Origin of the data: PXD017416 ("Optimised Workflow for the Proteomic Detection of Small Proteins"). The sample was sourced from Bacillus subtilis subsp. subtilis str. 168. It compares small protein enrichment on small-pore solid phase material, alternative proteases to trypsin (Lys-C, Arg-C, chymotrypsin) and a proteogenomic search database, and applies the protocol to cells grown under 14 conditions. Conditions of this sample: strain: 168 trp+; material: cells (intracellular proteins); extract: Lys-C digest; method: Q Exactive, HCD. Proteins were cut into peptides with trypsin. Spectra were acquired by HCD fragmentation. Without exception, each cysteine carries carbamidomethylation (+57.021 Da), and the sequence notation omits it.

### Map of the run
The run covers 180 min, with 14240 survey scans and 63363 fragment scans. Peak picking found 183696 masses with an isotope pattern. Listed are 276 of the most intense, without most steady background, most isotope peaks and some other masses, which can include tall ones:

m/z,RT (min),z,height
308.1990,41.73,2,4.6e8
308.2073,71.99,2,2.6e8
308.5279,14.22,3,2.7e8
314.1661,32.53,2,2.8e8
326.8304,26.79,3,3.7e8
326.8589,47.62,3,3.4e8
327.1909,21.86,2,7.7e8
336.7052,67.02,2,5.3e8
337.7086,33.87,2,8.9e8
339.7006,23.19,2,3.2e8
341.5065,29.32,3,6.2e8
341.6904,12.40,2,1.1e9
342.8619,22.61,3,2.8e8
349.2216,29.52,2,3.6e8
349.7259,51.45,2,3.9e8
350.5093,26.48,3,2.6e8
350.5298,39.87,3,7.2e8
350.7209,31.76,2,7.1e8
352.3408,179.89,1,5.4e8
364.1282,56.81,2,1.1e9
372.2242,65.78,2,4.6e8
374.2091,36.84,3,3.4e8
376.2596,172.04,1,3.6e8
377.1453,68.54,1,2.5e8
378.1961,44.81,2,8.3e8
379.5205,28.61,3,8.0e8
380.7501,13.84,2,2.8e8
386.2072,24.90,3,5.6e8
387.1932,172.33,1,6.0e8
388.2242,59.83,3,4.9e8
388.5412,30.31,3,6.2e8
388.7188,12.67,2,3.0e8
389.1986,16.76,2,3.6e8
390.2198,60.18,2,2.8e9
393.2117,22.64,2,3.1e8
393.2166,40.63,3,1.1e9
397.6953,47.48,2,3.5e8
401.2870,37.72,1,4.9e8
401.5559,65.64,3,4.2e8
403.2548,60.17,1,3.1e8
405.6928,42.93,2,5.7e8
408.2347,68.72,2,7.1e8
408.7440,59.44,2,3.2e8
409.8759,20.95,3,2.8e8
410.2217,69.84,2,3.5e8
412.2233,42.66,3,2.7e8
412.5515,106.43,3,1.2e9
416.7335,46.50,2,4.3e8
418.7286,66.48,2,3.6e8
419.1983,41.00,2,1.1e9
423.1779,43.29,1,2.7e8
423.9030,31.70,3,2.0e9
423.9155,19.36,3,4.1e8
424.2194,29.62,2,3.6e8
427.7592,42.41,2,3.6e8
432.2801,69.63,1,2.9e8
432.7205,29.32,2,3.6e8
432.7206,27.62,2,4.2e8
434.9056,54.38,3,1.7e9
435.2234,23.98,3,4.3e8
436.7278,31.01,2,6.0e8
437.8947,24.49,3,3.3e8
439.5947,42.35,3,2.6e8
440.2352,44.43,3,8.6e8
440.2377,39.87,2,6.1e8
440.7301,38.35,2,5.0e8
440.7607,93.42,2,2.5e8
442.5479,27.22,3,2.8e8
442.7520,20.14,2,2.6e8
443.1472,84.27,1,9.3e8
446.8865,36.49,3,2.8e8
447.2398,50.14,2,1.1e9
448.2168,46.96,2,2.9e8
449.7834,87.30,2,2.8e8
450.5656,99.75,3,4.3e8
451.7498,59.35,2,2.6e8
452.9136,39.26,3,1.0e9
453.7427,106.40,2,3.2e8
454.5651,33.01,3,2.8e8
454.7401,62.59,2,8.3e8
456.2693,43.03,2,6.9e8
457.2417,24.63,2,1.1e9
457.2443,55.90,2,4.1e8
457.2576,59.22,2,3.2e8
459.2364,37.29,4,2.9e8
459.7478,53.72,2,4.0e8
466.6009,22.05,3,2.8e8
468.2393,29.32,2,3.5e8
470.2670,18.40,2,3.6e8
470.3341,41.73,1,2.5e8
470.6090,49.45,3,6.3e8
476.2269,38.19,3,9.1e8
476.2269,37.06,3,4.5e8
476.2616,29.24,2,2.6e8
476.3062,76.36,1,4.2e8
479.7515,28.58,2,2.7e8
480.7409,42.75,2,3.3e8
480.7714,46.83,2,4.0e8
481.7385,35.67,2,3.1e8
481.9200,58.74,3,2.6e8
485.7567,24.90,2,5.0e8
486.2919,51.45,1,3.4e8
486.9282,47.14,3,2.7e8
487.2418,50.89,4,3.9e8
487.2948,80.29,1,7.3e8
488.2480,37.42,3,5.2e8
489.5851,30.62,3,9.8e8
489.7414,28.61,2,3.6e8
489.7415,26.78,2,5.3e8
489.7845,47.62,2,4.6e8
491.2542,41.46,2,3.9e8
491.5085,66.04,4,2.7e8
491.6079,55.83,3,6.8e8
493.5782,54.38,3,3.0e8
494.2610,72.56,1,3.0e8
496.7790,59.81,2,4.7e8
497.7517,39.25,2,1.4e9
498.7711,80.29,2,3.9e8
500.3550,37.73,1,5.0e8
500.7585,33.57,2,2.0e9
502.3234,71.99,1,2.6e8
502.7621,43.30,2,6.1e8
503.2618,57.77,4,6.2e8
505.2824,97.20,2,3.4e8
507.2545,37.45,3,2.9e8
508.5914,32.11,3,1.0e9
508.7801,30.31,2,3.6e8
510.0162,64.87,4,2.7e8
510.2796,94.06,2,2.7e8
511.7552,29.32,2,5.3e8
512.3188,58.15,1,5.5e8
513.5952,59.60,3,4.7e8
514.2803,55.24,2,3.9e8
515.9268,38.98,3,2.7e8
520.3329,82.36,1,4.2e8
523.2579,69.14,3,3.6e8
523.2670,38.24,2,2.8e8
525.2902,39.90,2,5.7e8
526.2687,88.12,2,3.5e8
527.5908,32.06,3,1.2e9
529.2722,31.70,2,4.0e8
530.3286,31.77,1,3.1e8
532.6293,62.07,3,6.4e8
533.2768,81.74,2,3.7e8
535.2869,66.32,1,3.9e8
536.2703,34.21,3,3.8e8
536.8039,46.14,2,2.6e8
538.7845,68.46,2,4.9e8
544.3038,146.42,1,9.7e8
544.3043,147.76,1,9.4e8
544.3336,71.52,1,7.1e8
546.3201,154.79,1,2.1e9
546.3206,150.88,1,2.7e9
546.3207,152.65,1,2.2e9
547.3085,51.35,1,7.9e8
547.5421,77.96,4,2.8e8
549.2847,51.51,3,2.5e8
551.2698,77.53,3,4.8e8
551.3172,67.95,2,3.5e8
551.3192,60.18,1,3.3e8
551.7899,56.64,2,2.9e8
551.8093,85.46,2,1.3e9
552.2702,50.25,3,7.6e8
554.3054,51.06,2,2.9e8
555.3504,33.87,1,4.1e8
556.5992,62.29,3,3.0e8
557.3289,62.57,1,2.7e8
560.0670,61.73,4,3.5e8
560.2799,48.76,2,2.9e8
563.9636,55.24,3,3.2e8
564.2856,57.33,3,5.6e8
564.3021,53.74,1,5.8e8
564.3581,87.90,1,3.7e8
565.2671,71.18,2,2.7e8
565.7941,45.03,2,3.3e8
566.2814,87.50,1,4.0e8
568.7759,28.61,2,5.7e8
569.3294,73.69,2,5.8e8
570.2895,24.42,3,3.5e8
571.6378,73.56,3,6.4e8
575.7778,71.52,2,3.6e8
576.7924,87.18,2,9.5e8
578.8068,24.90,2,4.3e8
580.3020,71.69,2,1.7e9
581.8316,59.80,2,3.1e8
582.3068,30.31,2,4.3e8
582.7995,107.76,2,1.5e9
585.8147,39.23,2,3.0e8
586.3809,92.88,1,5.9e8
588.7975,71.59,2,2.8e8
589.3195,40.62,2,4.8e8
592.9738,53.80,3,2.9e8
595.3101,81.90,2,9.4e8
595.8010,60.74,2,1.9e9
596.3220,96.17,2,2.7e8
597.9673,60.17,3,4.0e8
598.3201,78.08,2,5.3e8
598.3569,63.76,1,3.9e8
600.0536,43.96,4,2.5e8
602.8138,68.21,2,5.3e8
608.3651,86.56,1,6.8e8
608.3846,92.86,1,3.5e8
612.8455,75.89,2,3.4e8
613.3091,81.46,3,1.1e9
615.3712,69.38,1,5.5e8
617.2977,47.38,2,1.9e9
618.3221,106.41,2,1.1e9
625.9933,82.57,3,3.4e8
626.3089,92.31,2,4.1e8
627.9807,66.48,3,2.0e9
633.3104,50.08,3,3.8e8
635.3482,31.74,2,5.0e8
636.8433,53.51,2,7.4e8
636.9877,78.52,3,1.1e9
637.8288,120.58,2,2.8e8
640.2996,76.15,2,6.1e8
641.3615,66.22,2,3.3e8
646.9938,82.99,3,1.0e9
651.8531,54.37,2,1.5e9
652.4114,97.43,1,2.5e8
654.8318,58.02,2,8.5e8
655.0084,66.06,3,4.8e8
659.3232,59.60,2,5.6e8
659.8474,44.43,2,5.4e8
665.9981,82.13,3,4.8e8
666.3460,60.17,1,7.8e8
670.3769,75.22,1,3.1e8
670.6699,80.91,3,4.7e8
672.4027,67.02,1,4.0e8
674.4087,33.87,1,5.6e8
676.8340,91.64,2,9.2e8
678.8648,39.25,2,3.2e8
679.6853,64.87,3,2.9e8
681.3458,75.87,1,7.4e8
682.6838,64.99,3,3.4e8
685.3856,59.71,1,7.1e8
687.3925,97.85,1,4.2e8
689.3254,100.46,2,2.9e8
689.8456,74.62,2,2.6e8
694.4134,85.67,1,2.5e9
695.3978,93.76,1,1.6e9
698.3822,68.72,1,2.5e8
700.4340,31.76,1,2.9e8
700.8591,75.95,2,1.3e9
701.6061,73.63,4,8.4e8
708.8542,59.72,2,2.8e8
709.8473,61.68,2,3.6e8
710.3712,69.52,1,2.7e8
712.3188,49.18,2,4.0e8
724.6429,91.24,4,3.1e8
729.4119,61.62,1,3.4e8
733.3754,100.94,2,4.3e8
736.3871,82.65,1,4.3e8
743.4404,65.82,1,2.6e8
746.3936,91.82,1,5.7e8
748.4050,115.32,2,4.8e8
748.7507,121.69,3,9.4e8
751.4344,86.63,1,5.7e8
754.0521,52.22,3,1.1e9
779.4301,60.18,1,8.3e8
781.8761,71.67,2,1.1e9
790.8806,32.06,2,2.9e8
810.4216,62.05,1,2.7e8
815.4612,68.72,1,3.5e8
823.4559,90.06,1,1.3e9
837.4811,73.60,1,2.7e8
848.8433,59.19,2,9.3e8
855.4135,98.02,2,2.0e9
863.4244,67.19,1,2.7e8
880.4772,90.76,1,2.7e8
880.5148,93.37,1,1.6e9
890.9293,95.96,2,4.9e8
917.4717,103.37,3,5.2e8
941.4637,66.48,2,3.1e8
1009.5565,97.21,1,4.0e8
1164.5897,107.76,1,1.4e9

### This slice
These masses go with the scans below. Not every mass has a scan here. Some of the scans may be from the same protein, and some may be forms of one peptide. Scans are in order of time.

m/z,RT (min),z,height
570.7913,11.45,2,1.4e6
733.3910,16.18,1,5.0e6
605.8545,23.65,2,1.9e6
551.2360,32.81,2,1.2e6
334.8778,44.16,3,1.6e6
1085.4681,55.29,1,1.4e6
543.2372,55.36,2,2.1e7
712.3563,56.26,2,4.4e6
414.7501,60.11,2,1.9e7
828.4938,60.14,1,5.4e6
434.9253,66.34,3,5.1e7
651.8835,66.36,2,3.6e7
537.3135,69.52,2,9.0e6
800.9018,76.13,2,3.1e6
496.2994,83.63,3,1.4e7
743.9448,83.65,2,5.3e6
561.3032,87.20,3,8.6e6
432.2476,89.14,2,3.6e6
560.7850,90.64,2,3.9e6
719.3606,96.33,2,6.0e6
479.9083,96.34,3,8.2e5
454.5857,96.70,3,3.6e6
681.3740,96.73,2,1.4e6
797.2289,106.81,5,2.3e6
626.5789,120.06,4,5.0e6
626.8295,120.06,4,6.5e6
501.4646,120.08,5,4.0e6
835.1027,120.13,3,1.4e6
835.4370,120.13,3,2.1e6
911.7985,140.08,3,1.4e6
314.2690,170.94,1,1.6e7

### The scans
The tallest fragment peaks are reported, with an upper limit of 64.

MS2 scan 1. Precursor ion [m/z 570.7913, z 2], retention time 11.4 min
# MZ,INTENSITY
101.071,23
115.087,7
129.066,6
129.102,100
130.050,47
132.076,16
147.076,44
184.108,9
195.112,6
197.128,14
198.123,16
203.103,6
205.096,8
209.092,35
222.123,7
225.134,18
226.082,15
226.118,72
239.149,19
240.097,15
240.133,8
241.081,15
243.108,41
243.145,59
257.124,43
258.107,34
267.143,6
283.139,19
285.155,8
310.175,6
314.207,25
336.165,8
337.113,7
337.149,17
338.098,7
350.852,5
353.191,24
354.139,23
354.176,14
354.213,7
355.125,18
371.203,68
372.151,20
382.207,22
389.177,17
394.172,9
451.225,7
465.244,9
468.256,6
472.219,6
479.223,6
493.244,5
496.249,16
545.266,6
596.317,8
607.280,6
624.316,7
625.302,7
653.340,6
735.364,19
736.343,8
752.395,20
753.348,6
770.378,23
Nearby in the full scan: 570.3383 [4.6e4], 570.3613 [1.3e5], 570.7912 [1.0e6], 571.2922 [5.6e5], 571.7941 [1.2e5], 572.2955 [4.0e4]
Fragment matches: 101.071 immonium Q; 129.066 y(1)-18; 130.050 y(1)-17; 147.076 y(1); 225.134 b(2)-18; 226.118 b(2)-17; 243.108 int(NQ); 243.145 b(2); 257.124 y(2)-18; 258.107 y(2)-17; 283.139 int(PQG); 285.155 int(QGV); 353.191 b(3)-18; 354.176 b(3)-17; 354.213 int(KQP); 371.203 b(3); 372.151 y(3)-17; 382.207 int(PQGV); 389.177 y(3); 451.225 b(4)-17; 468.256 b(4); 496.249 int(PQGVN); 545.266 y(5); 596.317 b(5); 653.340 b(6); 752.395 b(7); 753.348 y(7)-17; 770.378 y(7)
Assignment: NKQPQGVNQQ (very high)

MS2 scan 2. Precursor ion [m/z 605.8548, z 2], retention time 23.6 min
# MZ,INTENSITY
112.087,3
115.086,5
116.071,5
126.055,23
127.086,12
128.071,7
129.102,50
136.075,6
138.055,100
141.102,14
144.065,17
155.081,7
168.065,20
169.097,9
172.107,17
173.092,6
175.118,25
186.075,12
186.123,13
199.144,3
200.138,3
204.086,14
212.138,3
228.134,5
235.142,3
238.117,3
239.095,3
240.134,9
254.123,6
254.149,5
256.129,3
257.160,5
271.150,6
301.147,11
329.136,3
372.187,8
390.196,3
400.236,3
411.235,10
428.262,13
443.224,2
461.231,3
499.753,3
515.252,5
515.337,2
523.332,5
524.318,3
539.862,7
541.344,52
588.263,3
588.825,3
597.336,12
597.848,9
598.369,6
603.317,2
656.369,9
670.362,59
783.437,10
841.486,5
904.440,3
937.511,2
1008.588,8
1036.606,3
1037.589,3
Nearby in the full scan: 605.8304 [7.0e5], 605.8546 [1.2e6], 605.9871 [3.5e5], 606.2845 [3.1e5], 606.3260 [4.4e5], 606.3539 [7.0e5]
Fragment matches: no assignments
Assignment: unidentified

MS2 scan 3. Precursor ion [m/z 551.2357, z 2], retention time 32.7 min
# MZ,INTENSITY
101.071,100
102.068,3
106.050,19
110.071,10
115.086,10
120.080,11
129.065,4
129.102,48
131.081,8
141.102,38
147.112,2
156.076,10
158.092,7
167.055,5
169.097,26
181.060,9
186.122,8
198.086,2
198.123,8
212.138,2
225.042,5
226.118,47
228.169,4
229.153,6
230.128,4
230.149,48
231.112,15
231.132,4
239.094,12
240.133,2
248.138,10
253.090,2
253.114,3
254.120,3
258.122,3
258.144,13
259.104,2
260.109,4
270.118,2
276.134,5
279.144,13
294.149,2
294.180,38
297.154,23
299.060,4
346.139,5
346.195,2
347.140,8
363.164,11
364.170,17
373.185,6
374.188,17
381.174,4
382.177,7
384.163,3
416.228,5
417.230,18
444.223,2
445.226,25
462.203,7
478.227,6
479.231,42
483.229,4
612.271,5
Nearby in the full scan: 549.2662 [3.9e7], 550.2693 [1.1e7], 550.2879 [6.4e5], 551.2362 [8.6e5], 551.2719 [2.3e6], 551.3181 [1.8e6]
Fragment matches: 110.071 immonium H; 156.076 y(1); 198.086 b(2)-64; 253.090 y(2)-17; 270.118 y(2); 384.163 y(3); 483.229 y(4); 612.271 y(5)
Assignment: NM[+15.9949]DLEVNNH (low)

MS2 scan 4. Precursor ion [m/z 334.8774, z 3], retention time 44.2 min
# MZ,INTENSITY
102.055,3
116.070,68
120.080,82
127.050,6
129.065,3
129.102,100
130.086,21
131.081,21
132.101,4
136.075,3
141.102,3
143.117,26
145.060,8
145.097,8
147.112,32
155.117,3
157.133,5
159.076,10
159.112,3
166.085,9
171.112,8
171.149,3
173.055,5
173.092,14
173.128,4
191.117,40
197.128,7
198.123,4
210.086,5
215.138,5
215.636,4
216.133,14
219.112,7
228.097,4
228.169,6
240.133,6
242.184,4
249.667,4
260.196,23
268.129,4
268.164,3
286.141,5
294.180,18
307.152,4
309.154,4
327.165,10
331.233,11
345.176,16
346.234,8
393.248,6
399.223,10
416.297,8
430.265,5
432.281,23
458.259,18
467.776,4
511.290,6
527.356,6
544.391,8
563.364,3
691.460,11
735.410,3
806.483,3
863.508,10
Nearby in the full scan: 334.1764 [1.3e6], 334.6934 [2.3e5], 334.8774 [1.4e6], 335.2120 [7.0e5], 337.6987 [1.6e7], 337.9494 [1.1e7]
Fragment matches: 102.055 immonium E; 129.102 y(1)-18; 130.086 y(1)-17; 147.112 y(1); 173.092 b(3)(2+); 198.123 b(2)-18; 216.133 b(2); 242.184 y(2)-18; 260.196 y(2); 327.165 b(3)-18; 331.233 y(3); 345.176 b(3); 430.265 a(4); 432.281 y(4); 458.259 b(4); 527.356 y(5)-18
Assignment: SKEILTALK (very high)

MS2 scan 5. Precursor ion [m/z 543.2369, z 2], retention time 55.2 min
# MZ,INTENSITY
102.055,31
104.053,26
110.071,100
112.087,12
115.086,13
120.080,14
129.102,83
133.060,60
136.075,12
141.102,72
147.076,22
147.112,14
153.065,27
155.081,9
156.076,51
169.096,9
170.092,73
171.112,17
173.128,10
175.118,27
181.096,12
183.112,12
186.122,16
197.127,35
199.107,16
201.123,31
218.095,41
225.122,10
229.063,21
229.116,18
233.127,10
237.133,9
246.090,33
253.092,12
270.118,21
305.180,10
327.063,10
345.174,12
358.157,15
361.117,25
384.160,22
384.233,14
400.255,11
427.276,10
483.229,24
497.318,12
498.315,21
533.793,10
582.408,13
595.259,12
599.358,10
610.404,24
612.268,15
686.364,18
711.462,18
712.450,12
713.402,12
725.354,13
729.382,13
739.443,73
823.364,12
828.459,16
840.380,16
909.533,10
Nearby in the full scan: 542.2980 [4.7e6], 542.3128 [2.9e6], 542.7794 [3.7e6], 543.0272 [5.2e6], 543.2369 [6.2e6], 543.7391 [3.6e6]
Fragment matches: 102.055 immonium E; 104.053 immonium M; 110.071 immonium H; 156.076 y(1); 218.095 a(2); 229.063 b(2)-17; 246.090 b(2); 253.092 y(2)-17; 270.118 y(2); 358.157 int(DLE); 361.117 b(3); 384.160 y(3); 483.229 y(4); 612.268 y(5); 725.354 y(6); 840.380 y(7)
Assignment: NMDLEVNNH (very high)

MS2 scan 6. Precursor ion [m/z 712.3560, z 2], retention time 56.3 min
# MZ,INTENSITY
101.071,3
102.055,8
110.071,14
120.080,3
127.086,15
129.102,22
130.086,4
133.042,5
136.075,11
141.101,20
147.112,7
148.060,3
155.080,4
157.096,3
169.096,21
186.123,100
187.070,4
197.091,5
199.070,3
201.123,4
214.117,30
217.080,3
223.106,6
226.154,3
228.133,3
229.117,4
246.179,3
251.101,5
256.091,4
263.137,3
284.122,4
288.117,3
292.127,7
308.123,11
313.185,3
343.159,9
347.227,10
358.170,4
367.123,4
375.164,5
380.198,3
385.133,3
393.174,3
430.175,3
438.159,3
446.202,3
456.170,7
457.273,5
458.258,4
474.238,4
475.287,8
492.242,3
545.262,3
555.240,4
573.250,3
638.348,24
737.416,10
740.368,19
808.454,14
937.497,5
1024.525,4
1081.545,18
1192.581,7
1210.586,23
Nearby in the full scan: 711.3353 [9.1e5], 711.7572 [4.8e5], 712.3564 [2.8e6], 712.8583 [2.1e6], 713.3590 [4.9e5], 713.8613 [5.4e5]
Fragment matches: 101.071 immonium Q; 102.055 immonium E; 129.102 y(1)-18; 130.086 y(1)-17; 136.075 immonium Y; 147.112 y(1); 186.123 a(2); 187.070 int(EG); 197.091 b(2)-17; 199.070 int(SE-18); 201.123 int(TV); 214.117 b(2); 217.080 int(SE); 229.117 int(VE); 246.179 y(2); 263.137 int(VY); 288.117 int(SEA); 292.127 int(YQ); 343.159 b(3); 347.227 y(3); 375.164 int(YQT-18); 393.174 int(YQT); 457.273 y(4)-18; 458.258 y(4)-17; 475.287 y(4); 492.242 int(VYQT); 638.348 y(5); 737.416 y(6); 808.454 y(7); 937.497 y(8); 1024.525 y(9); 1081.545 y(10); 1192.581 y(11)-18; 1210.586 y(11)
Assignment: NVEGSEAVYQTVK (very high)

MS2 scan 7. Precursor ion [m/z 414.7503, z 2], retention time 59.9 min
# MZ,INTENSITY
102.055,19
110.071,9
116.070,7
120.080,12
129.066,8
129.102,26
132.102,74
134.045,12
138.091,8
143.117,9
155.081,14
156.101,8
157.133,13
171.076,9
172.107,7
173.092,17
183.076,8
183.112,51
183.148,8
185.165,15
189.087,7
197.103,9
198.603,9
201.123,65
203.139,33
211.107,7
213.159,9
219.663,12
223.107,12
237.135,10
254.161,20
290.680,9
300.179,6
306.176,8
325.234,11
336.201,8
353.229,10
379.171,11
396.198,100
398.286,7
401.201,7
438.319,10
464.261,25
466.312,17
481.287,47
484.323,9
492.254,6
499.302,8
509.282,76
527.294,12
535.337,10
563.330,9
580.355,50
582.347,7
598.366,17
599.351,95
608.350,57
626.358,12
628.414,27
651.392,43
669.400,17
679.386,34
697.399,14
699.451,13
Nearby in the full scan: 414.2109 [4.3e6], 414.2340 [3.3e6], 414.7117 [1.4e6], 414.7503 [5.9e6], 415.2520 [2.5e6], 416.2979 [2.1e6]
Fragment matches: 102.055 a(1); 132.102 y(1); 173.092 a(2); 183.076 b(2)-18; 198.603 b(4)-18(2+); 203.139 y(2); 396.198 b(4)-18; 499.302 a(5); 509.282 b(5)-18; 527.294 b(5); 598.366 a(6); 608.350 b(6)-18; 626.358 b(6); 628.414 y(6); 669.400 a(7); 679.386 b(7)-18; 697.399 b(7); 699.451 y(7)
Assignment: EAGRIVAL (very high)

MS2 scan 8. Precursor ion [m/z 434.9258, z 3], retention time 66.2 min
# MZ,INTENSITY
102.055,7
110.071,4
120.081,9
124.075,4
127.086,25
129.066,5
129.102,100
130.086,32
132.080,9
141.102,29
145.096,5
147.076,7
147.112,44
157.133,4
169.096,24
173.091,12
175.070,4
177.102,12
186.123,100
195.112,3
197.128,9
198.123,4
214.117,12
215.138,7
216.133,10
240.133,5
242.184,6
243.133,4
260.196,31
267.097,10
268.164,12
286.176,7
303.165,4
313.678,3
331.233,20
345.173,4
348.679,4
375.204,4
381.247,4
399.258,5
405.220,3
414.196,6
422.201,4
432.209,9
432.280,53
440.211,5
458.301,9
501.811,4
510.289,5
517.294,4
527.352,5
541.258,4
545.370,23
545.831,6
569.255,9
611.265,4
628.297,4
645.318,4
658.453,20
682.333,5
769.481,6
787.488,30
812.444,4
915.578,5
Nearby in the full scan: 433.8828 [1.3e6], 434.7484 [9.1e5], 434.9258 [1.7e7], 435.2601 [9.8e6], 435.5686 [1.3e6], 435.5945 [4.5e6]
Relative to scan 4, the neutral mass is about 300.15 Da heavier. Recurring here: that scan's y(1), y(2), y(3) and y(4). Shifted by that mass: scan 4's b(3) to 645.318 (b(6) here).
Fragment matches: 102.055 immonium E; 129.102 y(1)-18; 130.086 y(1)-17; 145.096 int(TA-28); 147.076 int(SS-28); 147.112 y(1); 173.091 int(TA); 175.070 int(SS); 186.123 a(2); 197.128 int(LT-18); 198.123 int(SK-18); 214.117 b(2); 215.138 int(LT); 216.133 int(SK); 242.184 y(2)-18; 243.133 int(EI); 260.196 y(2); 268.164 int(LTA-18); 286.176 int(LTA); 303.165 int(SSK); 331.233 y(3); 345.173 int(SKE); 399.258 int(ILTA); 432.209 int(SSKE); 432.280 y(4); 501.811 y(9)(2+); 527.352 y(5)-18; 628.297 b(6)-17; 645.318 b(6); 658.453 y(6); 769.481 y(7)-18; 787.488 y(7); 915.578 y(8)
Assignment: NVSSKEILTALK (very high)

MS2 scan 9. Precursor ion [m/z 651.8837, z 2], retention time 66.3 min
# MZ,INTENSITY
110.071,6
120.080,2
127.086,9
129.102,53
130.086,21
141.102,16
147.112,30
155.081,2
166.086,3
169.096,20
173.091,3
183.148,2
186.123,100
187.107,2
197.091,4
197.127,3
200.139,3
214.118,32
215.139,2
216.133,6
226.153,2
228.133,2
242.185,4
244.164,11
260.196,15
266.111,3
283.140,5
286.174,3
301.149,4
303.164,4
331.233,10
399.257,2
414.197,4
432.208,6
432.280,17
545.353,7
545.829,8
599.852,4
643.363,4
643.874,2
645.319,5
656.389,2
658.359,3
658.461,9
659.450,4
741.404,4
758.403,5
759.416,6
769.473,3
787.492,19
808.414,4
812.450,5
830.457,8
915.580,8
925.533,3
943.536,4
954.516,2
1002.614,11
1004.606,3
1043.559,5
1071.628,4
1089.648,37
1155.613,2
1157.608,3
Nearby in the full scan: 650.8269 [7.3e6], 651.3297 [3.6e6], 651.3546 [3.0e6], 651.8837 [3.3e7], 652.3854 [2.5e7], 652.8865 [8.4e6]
The same neutral mass as scan 8, in a different charge state and at about the same time. Recurring here: scan 8's b(2), b(6), y(1), y(2), y(3), y(4), y(7) and y(8).
Fragment matches: 129.102 y(1)-18; 130.086 y(1)-17; 147.112 y(1); 155.081 int(TA-18); 169.096 int(VS-18); 173.091 int(TA); 186.123 a(2); 187.107 int(VS); 197.091 b(2)-17; 197.127 int(LT-18); 214.118 b(2); 215.139 int(LT); 216.133 int(SK); 242.185 y(2)-18; 260.196 y(2); 283.140 b(3)-18; 286.174 int(LTA); 301.149 b(3); 303.164 int(SSK); 331.233 y(3); 399.257 int(ILTA); 432.208 int(SSKE); 432.280 y(4); 645.319 b(6); 758.403 b(7); 769.473 y(7)-18; 787.492 y(7); 915.580 y(8); 954.516 b(9)-18; 1002.614 y(9); 1071.628 y(10)-18; 1089.648 y(10)
Assignment: NVSSKEILTALK (very high)

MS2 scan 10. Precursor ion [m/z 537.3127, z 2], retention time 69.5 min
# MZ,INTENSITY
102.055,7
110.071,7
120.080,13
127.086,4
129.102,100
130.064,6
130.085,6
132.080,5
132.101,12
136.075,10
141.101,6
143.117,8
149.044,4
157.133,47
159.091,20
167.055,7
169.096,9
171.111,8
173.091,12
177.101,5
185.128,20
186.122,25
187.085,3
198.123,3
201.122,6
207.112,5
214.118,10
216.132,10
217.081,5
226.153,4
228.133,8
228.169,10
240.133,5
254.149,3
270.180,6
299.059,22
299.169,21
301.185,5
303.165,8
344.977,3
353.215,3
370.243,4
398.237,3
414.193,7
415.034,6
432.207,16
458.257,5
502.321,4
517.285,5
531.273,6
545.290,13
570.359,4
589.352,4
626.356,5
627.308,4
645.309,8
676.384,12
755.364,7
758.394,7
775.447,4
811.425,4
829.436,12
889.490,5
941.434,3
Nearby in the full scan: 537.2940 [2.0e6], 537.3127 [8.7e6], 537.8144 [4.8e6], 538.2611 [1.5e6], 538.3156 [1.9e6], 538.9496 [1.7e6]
Fragment matches: 102.055 immonium E; 132.101 y(1); 157.133 a(2); 185.128 b(2); 299.169 b(3); 303.165 int(SSK); 370.243 a(4); 398.237 b(4); 432.207 int(SSKE); 458.257 int(SKEI); 502.321 y(4); 589.352 y(5); 676.384 y(6); 775.447 y(7); 811.425 b(8)-18; 829.436 b(8); 889.490 y(8)
Assignment: ALNVSSKEIL (very high)

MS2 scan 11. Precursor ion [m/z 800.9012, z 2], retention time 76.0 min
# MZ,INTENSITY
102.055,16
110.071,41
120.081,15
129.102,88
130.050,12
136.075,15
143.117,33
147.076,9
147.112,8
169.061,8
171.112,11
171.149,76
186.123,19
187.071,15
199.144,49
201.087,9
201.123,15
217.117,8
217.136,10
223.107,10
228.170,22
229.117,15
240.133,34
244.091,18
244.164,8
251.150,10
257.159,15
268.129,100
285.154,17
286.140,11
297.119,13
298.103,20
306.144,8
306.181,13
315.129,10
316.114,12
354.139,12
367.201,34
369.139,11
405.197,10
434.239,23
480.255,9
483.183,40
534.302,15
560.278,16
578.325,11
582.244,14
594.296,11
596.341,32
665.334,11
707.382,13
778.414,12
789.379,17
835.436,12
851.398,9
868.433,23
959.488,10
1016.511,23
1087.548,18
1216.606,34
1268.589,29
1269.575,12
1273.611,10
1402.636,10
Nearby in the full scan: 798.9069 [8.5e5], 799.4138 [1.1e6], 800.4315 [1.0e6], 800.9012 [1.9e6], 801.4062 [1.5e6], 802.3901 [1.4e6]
Fragment matches: 102.055 immonium E; 110.071 immonium H; 136.075 immonium Y; 171.149 a(2); 199.144 b(2); 268.129 int(VEG-18); 286.140 int(VEG); 298.103 int(EGE-18); 315.129 int(GEAG); 316.114 int(EGE); 367.201 b(4)-18; 480.255 y(9)(2+); 560.278 y(5); 789.379 y(7); 959.488 y(9); 1016.511 y(10); 1087.548 y(11); 1216.606 y(12); 1273.611 y(13); 1402.636 y(14)
Assignment: VVEGEAGGITQHIGAY (very high)

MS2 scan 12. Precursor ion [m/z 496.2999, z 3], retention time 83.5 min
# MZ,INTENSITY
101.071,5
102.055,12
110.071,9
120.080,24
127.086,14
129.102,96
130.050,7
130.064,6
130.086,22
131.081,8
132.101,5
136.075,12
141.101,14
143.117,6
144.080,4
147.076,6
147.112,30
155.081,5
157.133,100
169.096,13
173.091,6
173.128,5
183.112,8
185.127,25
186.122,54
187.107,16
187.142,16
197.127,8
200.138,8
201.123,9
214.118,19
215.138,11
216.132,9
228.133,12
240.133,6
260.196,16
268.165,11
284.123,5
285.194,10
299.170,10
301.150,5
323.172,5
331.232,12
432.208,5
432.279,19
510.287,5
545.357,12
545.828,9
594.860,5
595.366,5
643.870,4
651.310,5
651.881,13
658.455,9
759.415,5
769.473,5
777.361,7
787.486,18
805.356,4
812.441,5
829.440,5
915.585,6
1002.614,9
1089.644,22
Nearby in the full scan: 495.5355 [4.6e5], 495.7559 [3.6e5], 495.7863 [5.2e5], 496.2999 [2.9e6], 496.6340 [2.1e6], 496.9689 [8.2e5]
Relative to scan 8, the neutral mass is about 184.12 Da heavier. The peaks in common include scan 8's y(1), y(2), y(3), y(4), y(7) and y(8). Moved by the same mass: that scan's b(6) to 829.440 (b(8) here).
Fragment matches: 102.055 immonium E; 129.102 y(1)-18; 130.086 y(1)-17; 147.112 y(1); 157.133 a(2); 185.127 b(2); 260.196 y(2); 299.170 b(3); 301.150 int(NVS); 331.232 y(3); 432.208 int(SSKE); 432.279 y(4); 545.357 y(5); 594.860 y(11)(2+); 595.366 y(11)(2+) isotope; 651.881 y(12)(2+); 769.473 y(7)-18; 787.486 y(7); 829.440 b(8); 915.585 y(8); 1002.614 y(9); 1089.644 y(10)
Assignment: ALNVSSKEILTALK (very high)

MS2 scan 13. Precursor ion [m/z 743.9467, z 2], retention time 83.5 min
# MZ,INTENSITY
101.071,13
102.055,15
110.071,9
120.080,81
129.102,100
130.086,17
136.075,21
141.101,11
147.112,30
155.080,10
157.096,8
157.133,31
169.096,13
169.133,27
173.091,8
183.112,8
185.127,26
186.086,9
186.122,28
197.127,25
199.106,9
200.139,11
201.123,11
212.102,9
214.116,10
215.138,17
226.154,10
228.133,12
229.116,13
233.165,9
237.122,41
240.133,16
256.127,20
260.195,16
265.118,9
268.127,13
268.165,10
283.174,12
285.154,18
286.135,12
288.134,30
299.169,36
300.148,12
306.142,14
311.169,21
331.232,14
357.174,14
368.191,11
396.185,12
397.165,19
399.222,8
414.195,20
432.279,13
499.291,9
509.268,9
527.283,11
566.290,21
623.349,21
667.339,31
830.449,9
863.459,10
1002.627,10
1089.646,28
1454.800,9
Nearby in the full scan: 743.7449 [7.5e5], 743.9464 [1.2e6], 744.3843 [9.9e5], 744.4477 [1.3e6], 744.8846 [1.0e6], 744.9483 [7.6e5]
The same neutral mass as scan 12, in a different charge state and at about the same time. The peaks in common include scan 12's b(2), b(3), y(1), y(2), y(3), y(4) and y(10).
Fragment matches: 102.055 immonium E; 129.102 y(1)-18; 130.086 y(1)-17; 147.112 y(1); 157.133 a(2); 185.127 b(2); 260.195 y(2); 299.169 b(3); 331.232 y(3); 432.279 y(4); 1089.646 y(10)
Assignment: ALNVSSKEILTALK (very high)

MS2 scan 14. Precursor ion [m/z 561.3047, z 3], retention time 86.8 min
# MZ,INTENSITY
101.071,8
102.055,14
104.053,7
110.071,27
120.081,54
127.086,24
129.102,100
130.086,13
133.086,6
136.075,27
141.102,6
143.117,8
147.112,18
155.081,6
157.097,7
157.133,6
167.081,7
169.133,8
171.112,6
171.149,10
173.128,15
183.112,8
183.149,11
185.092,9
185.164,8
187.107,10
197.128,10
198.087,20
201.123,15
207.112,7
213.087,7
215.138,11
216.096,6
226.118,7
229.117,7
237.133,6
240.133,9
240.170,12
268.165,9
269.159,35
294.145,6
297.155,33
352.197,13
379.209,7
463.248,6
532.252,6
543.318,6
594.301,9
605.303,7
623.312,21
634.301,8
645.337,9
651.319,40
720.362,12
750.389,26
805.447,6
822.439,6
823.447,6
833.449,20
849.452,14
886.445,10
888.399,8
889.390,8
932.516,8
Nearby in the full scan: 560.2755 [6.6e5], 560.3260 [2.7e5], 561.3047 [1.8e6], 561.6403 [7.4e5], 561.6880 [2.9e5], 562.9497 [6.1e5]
Fragment matches: 110.071 immonium H; 120.081 immonium F; 197.128 b(2)-18; 215.138 b(2); 352.197 b(3); 379.209 y(3); 594.301 y(5); 605.303 b(6)-18; 623.312 b(6); 651.319 y(6); 720.362 b(7); 750.389 y(7); 833.449 b(8); 849.452 y(8); 932.516 b(9)
Assignment: TLHVGDPIVVGNTFGR (very high)

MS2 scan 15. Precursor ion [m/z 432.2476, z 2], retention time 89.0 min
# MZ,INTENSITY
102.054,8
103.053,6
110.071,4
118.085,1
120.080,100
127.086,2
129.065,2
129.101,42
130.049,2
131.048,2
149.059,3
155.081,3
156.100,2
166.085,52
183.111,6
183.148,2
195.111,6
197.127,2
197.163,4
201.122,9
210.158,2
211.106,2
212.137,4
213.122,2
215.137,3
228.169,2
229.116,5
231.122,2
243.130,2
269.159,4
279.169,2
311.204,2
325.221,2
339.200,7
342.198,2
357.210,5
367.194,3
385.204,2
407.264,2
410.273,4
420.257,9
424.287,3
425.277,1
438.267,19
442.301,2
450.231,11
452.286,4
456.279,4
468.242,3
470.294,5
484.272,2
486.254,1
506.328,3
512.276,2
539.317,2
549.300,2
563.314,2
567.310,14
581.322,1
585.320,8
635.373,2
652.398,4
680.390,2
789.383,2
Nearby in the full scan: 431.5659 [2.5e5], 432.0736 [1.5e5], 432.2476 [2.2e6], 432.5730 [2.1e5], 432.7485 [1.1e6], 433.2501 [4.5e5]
Fragment matches: 102.054 immonium E; 120.080 immonium F; 166.085 y(1); 201.122 a(2); 211.106 b(2)-18; 215.137 int(EL-28); 229.116 b(2); 243.130 int(EL); 339.200 b(3)-18; 342.198 int(ELV); 357.210 b(3); 468.242 b(4)-18; 470.294 int(KELV); 486.254 b(4); 581.322 b(5)-18; 635.373 y(5); 680.390 b(6)-18
Assignment: DLKELVF (low); else DLKEVLF (very low)

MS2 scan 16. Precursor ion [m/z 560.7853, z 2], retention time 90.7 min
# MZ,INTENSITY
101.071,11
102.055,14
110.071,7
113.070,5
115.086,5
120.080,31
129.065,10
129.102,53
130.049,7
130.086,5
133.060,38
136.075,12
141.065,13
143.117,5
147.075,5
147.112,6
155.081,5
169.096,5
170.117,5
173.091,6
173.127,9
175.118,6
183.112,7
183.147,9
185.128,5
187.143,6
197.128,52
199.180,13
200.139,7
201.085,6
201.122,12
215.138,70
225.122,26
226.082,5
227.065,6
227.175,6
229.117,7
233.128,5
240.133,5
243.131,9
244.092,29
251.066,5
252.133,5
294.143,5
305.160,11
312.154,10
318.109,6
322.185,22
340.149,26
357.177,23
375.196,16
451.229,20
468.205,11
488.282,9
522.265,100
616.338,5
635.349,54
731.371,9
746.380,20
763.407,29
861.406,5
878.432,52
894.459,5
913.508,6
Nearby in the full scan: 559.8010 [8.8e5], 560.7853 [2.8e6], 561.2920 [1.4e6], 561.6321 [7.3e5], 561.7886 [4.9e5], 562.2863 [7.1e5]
Fragment matches: 101.071 immonium Q; 102.055 a(1); 120.080 immonium F; 173.091 int(AE-28); 185.128 int(IA); 201.085 int(AE); 201.122 int(LD-28); 215.138 a(2); 225.122 b(2)-18; 229.117 int(LD); 243.131 b(2); 244.092 int(DQ); 305.160 y(2)-17; 322.185 y(2); 340.149 b(3)-18; 357.177 int(LDQ); 451.229 y(3); 468.205 b(4)-18; 522.265 y(4); 635.349 y(5); 746.380 y(6)-17; 763.407 y(6); 861.406 y(7)-17; 878.432 y(7)
Assignment: ELDQIAERF (very high)

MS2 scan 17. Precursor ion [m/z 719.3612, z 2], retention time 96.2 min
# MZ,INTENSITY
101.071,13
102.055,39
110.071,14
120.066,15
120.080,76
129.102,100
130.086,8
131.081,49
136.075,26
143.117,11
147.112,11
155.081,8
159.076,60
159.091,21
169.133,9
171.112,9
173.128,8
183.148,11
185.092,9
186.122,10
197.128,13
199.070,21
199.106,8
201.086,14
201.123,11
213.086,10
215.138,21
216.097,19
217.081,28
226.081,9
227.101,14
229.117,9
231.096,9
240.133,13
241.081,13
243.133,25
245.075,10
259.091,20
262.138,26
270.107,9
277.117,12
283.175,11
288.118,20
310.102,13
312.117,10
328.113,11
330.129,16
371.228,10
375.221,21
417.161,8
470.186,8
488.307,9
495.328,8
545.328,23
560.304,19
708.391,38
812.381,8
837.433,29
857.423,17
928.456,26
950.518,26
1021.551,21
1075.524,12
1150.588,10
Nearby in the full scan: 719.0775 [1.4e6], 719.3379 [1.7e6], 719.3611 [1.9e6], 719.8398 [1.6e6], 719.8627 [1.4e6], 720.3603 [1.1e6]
Fragment matches: 102.055 immonium E; 129.102 y(1)-18; 130.086 y(1)-17; 131.081 a(2); 136.075 immonium Y; 147.112 y(1); 159.076 b(2); 262.138 y(2); 270.107 b(3)-18; 288.118 b(3); 312.117 int(AEE-18); 330.129 int(AEE); 375.221 y(3); 417.161 b(4); 470.186 b(5)-18; 488.307 y(4); 545.328 y(5); 708.391 y(6); 837.433 y(7); 950.518 y(8); 1021.551 y(9); 1150.588 y(10)
Assignment: SAEEALEYGLIDK (very high)

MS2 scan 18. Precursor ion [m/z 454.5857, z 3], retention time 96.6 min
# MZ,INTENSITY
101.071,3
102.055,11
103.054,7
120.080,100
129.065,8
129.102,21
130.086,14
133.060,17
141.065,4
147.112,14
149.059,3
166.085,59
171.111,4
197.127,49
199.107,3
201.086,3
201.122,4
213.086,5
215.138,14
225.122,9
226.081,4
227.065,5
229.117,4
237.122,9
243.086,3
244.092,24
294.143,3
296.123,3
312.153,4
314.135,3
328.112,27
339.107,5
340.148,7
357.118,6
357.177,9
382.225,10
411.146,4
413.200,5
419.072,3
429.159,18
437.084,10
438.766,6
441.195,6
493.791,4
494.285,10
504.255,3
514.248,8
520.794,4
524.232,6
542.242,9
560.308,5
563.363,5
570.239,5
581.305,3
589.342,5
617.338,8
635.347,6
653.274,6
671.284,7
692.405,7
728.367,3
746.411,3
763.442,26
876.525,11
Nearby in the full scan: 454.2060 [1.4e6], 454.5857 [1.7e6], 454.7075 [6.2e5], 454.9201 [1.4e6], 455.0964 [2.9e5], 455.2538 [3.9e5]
Relative to scan 16, the neutral mass is about 241.18 Da heavier. Shifted by that mass: that scan's y(2) to 563.363 (y(4) here), y(3) to 692.405 (y(5) here), y(4) to 763.442 (y(6) here), y(5) to 876.525 (y(7) here).
Fragment matches: 101.071 immonium Q; 102.055 a(1); 120.080 immonium F; 129.102 y(1)-18; 130.086 y(1)-17; 147.112 y(1); 215.138 a(2); 225.122 b(2)-18; 340.148 b(3)-18; 357.177 int(LDQ); 382.225 y(6)(2+); 438.766 y(7)(2+); 493.791 y(8)-18(2+); 494.285 y(8)-17(2+); 504.255 int(AERF); 560.308 y(9)(2+); 563.363 y(4); 692.405 y(5); 746.411 y(6)-17; 763.442 y(6); 876.525 y(7)
Assignment: ELDQIAERFIK (very high)

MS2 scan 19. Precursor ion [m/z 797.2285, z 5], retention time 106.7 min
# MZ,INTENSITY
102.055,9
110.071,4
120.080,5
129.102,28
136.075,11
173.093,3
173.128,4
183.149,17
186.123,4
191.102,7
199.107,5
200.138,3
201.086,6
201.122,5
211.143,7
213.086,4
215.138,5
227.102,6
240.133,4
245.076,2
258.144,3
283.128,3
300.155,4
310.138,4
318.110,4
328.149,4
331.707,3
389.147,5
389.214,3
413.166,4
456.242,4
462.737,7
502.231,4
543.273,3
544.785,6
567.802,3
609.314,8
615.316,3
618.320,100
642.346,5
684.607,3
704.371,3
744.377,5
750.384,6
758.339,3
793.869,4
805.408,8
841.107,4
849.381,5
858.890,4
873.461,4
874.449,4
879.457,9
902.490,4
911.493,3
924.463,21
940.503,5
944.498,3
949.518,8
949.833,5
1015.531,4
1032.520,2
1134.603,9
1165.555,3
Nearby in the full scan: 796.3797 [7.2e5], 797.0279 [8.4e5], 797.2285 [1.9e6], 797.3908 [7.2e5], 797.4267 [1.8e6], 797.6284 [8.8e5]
Fragment matches: no assignments
Assignment: not identified

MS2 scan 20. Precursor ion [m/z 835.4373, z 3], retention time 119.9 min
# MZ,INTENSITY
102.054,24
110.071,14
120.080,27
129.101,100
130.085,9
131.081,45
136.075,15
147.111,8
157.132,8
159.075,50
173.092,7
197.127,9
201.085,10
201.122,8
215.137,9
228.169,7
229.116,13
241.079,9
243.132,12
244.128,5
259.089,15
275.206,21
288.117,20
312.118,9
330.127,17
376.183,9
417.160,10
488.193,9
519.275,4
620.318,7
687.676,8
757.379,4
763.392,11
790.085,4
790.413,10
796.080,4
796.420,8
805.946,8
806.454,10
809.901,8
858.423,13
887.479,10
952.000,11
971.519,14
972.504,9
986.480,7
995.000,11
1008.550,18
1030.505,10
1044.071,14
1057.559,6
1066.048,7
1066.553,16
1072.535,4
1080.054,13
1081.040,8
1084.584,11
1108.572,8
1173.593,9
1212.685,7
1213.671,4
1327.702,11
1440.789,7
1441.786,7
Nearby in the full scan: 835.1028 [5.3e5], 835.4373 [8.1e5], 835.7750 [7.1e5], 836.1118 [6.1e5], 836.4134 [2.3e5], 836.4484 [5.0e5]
Fragment matches: 102.054 immonium E; 110.071 immonium H; 129.101 y(1)-18; 130.085 y(1)-17; 131.081 a(2); 136.075 immonium Y; 147.111 y(1); 159.075 b(2); 173.092 int(AE-28); 197.127 int(LT-18); 201.085 int(AE); 201.122 int(ID-28); 215.137 int(LT); 229.116 int(ID); 241.079 int(EE-18); 243.132 int(LE); 244.128 int(DK); 259.089 int(EE); 275.206 y(2); 288.117 b(3); 312.118 int(AEE-18); 330.127 int(AEE); 417.160 b(4); 488.193 b(5); 519.275 y(4); 620.318 y(5); 757.379 y(6); 805.946 y(14)(2+); 806.454 y(14)(2+) isotope; 858.423 y(7); 887.479 y(15)(2+); 952.000 y(16)(2+); 971.519 y(8); 1008.550 y(17)(2+); 1044.071 y(18)(2+); 1084.584 y(9); 1108.572 y(19)(2+); 1212.685 y(10); 1327.702 y(11); 1440.789 y(12); 1441.786 y(12) isotope
Assignment: SAEEALEYGLIDKILTHTEDKK with an M+1 precursor (very high)

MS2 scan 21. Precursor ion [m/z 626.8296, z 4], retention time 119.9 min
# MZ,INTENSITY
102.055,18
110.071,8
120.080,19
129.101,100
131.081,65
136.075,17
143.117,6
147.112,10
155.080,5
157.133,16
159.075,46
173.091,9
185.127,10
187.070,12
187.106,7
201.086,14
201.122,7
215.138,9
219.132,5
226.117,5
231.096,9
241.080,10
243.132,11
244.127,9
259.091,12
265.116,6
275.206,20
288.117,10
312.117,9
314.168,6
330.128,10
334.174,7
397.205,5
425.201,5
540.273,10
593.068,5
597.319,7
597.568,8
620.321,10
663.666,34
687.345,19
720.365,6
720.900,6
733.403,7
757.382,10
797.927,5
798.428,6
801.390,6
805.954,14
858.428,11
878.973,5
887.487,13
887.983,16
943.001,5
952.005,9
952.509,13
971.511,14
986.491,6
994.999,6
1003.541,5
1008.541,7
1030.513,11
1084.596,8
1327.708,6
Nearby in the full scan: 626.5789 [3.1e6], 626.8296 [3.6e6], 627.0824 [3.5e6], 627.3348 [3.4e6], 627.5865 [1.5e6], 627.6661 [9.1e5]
Fragment matches: 102.055 immonium E; 110.071 immonium H; 129.101 y(1)-18; 131.081 a(2); 136.075 immonium Y; 147.112 y(1); 159.075 b(2); 187.106 y(3)-17(2+); 275.206 y(2); 288.117 b(3); 312.117 int(AEE-18); 314.168 int(EAL); 330.128 int(AEE); 334.174 int(YGL); 620.321 y(5); 720.900 y(12)(2+); 757.382 y(6); 805.954 y(14)(2+); 858.428 y(7); 878.973 y(15)-17(2+); 887.487 y(15)(2+); 887.983 y(15)(2+) isotope; 943.001 y(16)-18(2+); 952.005 y(16)(2+); 952.509 y(16)(2+) isotope; 971.511 y(8); 1008.541 y(17)(2+); 1084.596 y(9); 1327.708 y(11)
Assignment: SAEEALEYGLIDKILTHTEDKK with an M+1 precursor (very high)

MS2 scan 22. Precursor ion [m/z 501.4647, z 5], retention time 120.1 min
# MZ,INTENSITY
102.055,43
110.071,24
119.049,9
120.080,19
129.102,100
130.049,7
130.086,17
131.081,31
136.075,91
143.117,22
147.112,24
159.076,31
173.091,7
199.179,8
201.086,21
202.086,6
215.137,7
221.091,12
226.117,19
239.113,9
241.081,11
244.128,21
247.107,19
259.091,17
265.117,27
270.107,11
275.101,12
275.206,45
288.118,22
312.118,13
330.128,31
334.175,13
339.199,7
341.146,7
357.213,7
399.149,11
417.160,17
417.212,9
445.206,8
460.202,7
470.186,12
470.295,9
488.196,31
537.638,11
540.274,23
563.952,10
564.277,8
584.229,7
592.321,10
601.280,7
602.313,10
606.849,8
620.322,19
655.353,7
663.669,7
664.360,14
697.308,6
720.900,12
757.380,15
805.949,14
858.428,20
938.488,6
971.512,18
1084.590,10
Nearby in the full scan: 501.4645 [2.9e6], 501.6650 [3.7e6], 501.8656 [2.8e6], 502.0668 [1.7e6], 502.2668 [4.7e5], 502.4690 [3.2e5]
Relative to scan 17, this peptide measures about 1065.58 Da heavier. Shared peaks include scan 17's b(2), b(3), b(4) and y(1).
Fragment matches: 102.055 immonium E; 110.071 immonium H; 129.102 y(1)-18; 130.086 y(1)-17; 131.081 a(2); 136.075 immonium Y; 147.112 y(1); 159.076 b(2); 173.091 int(AE-28); 201.086 int(AE); 215.137 int(LT); 221.091 int(YG); 239.113 int(TH); 241.081 int(EE-18); 244.128 int(DK); 259.091 int(EE); 270.107 b(3)-18; 275.206 y(2); 288.118 b(3); 312.118 int(AEE-18); 330.128 int(AEE); 334.175 int(YGL); 357.213 int(IDK); 399.149 b(4)-18; 417.160 b(4); 460.202 a(5); 470.186 b(5)-18; 470.295 int(LIDK); 488.196 b(5); 537.638 y(14)(3+); 601.280 b(6); 602.313 y(5)-18; 606.849 y(10)(2+); 620.322 y(5); 655.353 y(11)-18(2+); 664.360 y(11)(2+); 720.900 y(12)(2+); 757.380 y(6); 805.949 y(14)(2+); 858.428 y(7); 971.512 y(8); 1084.590 y(9)
Assignment: SAEEALEYGLIDKILTHTEDKK (very high)

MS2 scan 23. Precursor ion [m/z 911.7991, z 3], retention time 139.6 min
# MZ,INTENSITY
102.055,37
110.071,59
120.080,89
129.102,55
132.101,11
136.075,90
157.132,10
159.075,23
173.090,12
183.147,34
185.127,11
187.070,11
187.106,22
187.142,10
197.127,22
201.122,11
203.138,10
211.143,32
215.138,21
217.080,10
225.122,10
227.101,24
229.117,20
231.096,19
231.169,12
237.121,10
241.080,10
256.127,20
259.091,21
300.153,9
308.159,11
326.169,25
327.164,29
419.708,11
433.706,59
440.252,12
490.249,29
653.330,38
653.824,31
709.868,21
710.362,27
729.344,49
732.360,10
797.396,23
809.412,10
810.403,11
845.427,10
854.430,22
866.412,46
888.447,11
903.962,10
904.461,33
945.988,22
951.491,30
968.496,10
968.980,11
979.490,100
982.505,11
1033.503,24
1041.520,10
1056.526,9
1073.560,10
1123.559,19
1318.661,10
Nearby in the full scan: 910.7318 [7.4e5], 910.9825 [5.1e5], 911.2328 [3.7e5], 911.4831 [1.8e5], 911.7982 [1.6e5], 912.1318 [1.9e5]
Fragment matches: 102.055 immonium E; 120.080 immonium F; 183.147 a(2); 211.143 b(2); 1056.526 y(20)(2+)
Assignment: LPPN[+0.9840]VVEESARASFSVLGDILGSAM[+15.9949]R with an M+1 precursor (very low); else EENIKIDLSSISYSDDKTFSLLSK with an M+1 precursor (very low)

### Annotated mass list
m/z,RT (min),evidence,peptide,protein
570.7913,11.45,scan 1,NKQPQGVNQQ,infB
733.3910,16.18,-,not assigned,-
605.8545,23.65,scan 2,not assigned,-
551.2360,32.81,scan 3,NM[+15.9949]DLEVNNH (uncertain),"infB, if the peptide is right"
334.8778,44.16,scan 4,SKEILTALK,infB
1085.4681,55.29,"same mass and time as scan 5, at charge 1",NMDLEVNNH,infB
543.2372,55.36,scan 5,NMDLEVNNH,infB
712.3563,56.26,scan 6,NVEGSEAVYQTVK,efeM
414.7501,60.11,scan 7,EAGRIVAL,map
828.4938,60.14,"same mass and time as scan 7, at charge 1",EAGRIVAL,map
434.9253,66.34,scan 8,NVSSKEILTALK,infB
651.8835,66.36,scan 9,NVSSKEILTALK,infB
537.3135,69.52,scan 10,ALNVSSKEIL,infB
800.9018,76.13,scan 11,VVEGEAGGITQHIGAY,infB
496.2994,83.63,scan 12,ALNVSSKEILTALK,infB
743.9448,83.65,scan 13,ALNVSSKEILTALK,infB
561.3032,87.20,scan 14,TLHVGDPIVVGNTFGR,infB
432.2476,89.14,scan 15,DLKELVF (uncertain),"A2M of Bos taurus, a contaminant, if the peptide is right"
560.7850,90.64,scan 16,ELDQIAERF,map
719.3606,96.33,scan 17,SAEEALEYGLIDK,clpP
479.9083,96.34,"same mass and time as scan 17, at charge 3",SAEEALEYGLIDK,clpP
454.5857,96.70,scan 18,ELDQIAERFIK,map
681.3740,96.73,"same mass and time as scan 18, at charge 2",ELDQIAERFIK,map
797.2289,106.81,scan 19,not assigned,-
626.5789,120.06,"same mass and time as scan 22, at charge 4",SAEEALEYGLIDKILTHTEDKK,clpP
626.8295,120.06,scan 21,SAEEALEYGLIDKILTHTEDKK with an M+1 precursor,clpP
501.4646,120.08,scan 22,SAEEALEYGLIDKILTHTEDKK,clpP
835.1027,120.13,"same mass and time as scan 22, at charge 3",SAEEALEYGLIDKILTHTEDKK,clpP
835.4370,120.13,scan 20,SAEEALEYGLIDKILTHTEDKK with an M+1 precursor,clpP
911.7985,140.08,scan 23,LPPN[+0.9840]VVEESARASFSVLGDILGSAM[+15.9949]R with an M+1 precursor (only a guess),"A2M of Bos taurus, a contaminant, if the peptide is right"
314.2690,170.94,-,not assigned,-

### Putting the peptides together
- Scans 1, 4, 5, 8, 9, 10, 11, 12, 13 and 14: 8 peptides of Translation initiation factor IF-2 (infB, P17889). These scans cover residues 12-34, 68-77, 244-259 and 418-433 of its 716 residues. Scan 3 may belong here too.
- Scans 7, 16 and 18: 3 peptides of Methionine aminopeptidase 1 (map, P19994). These scans cover residues 15-22 and 39-49 of its 248 residues.
- Scans 17, 20, 21 and 22: 2 peptides of ATP-dependent Clp protease proteolytic subunit (clpP, P80244). These scans cover residues 176-197 of its 197 residues.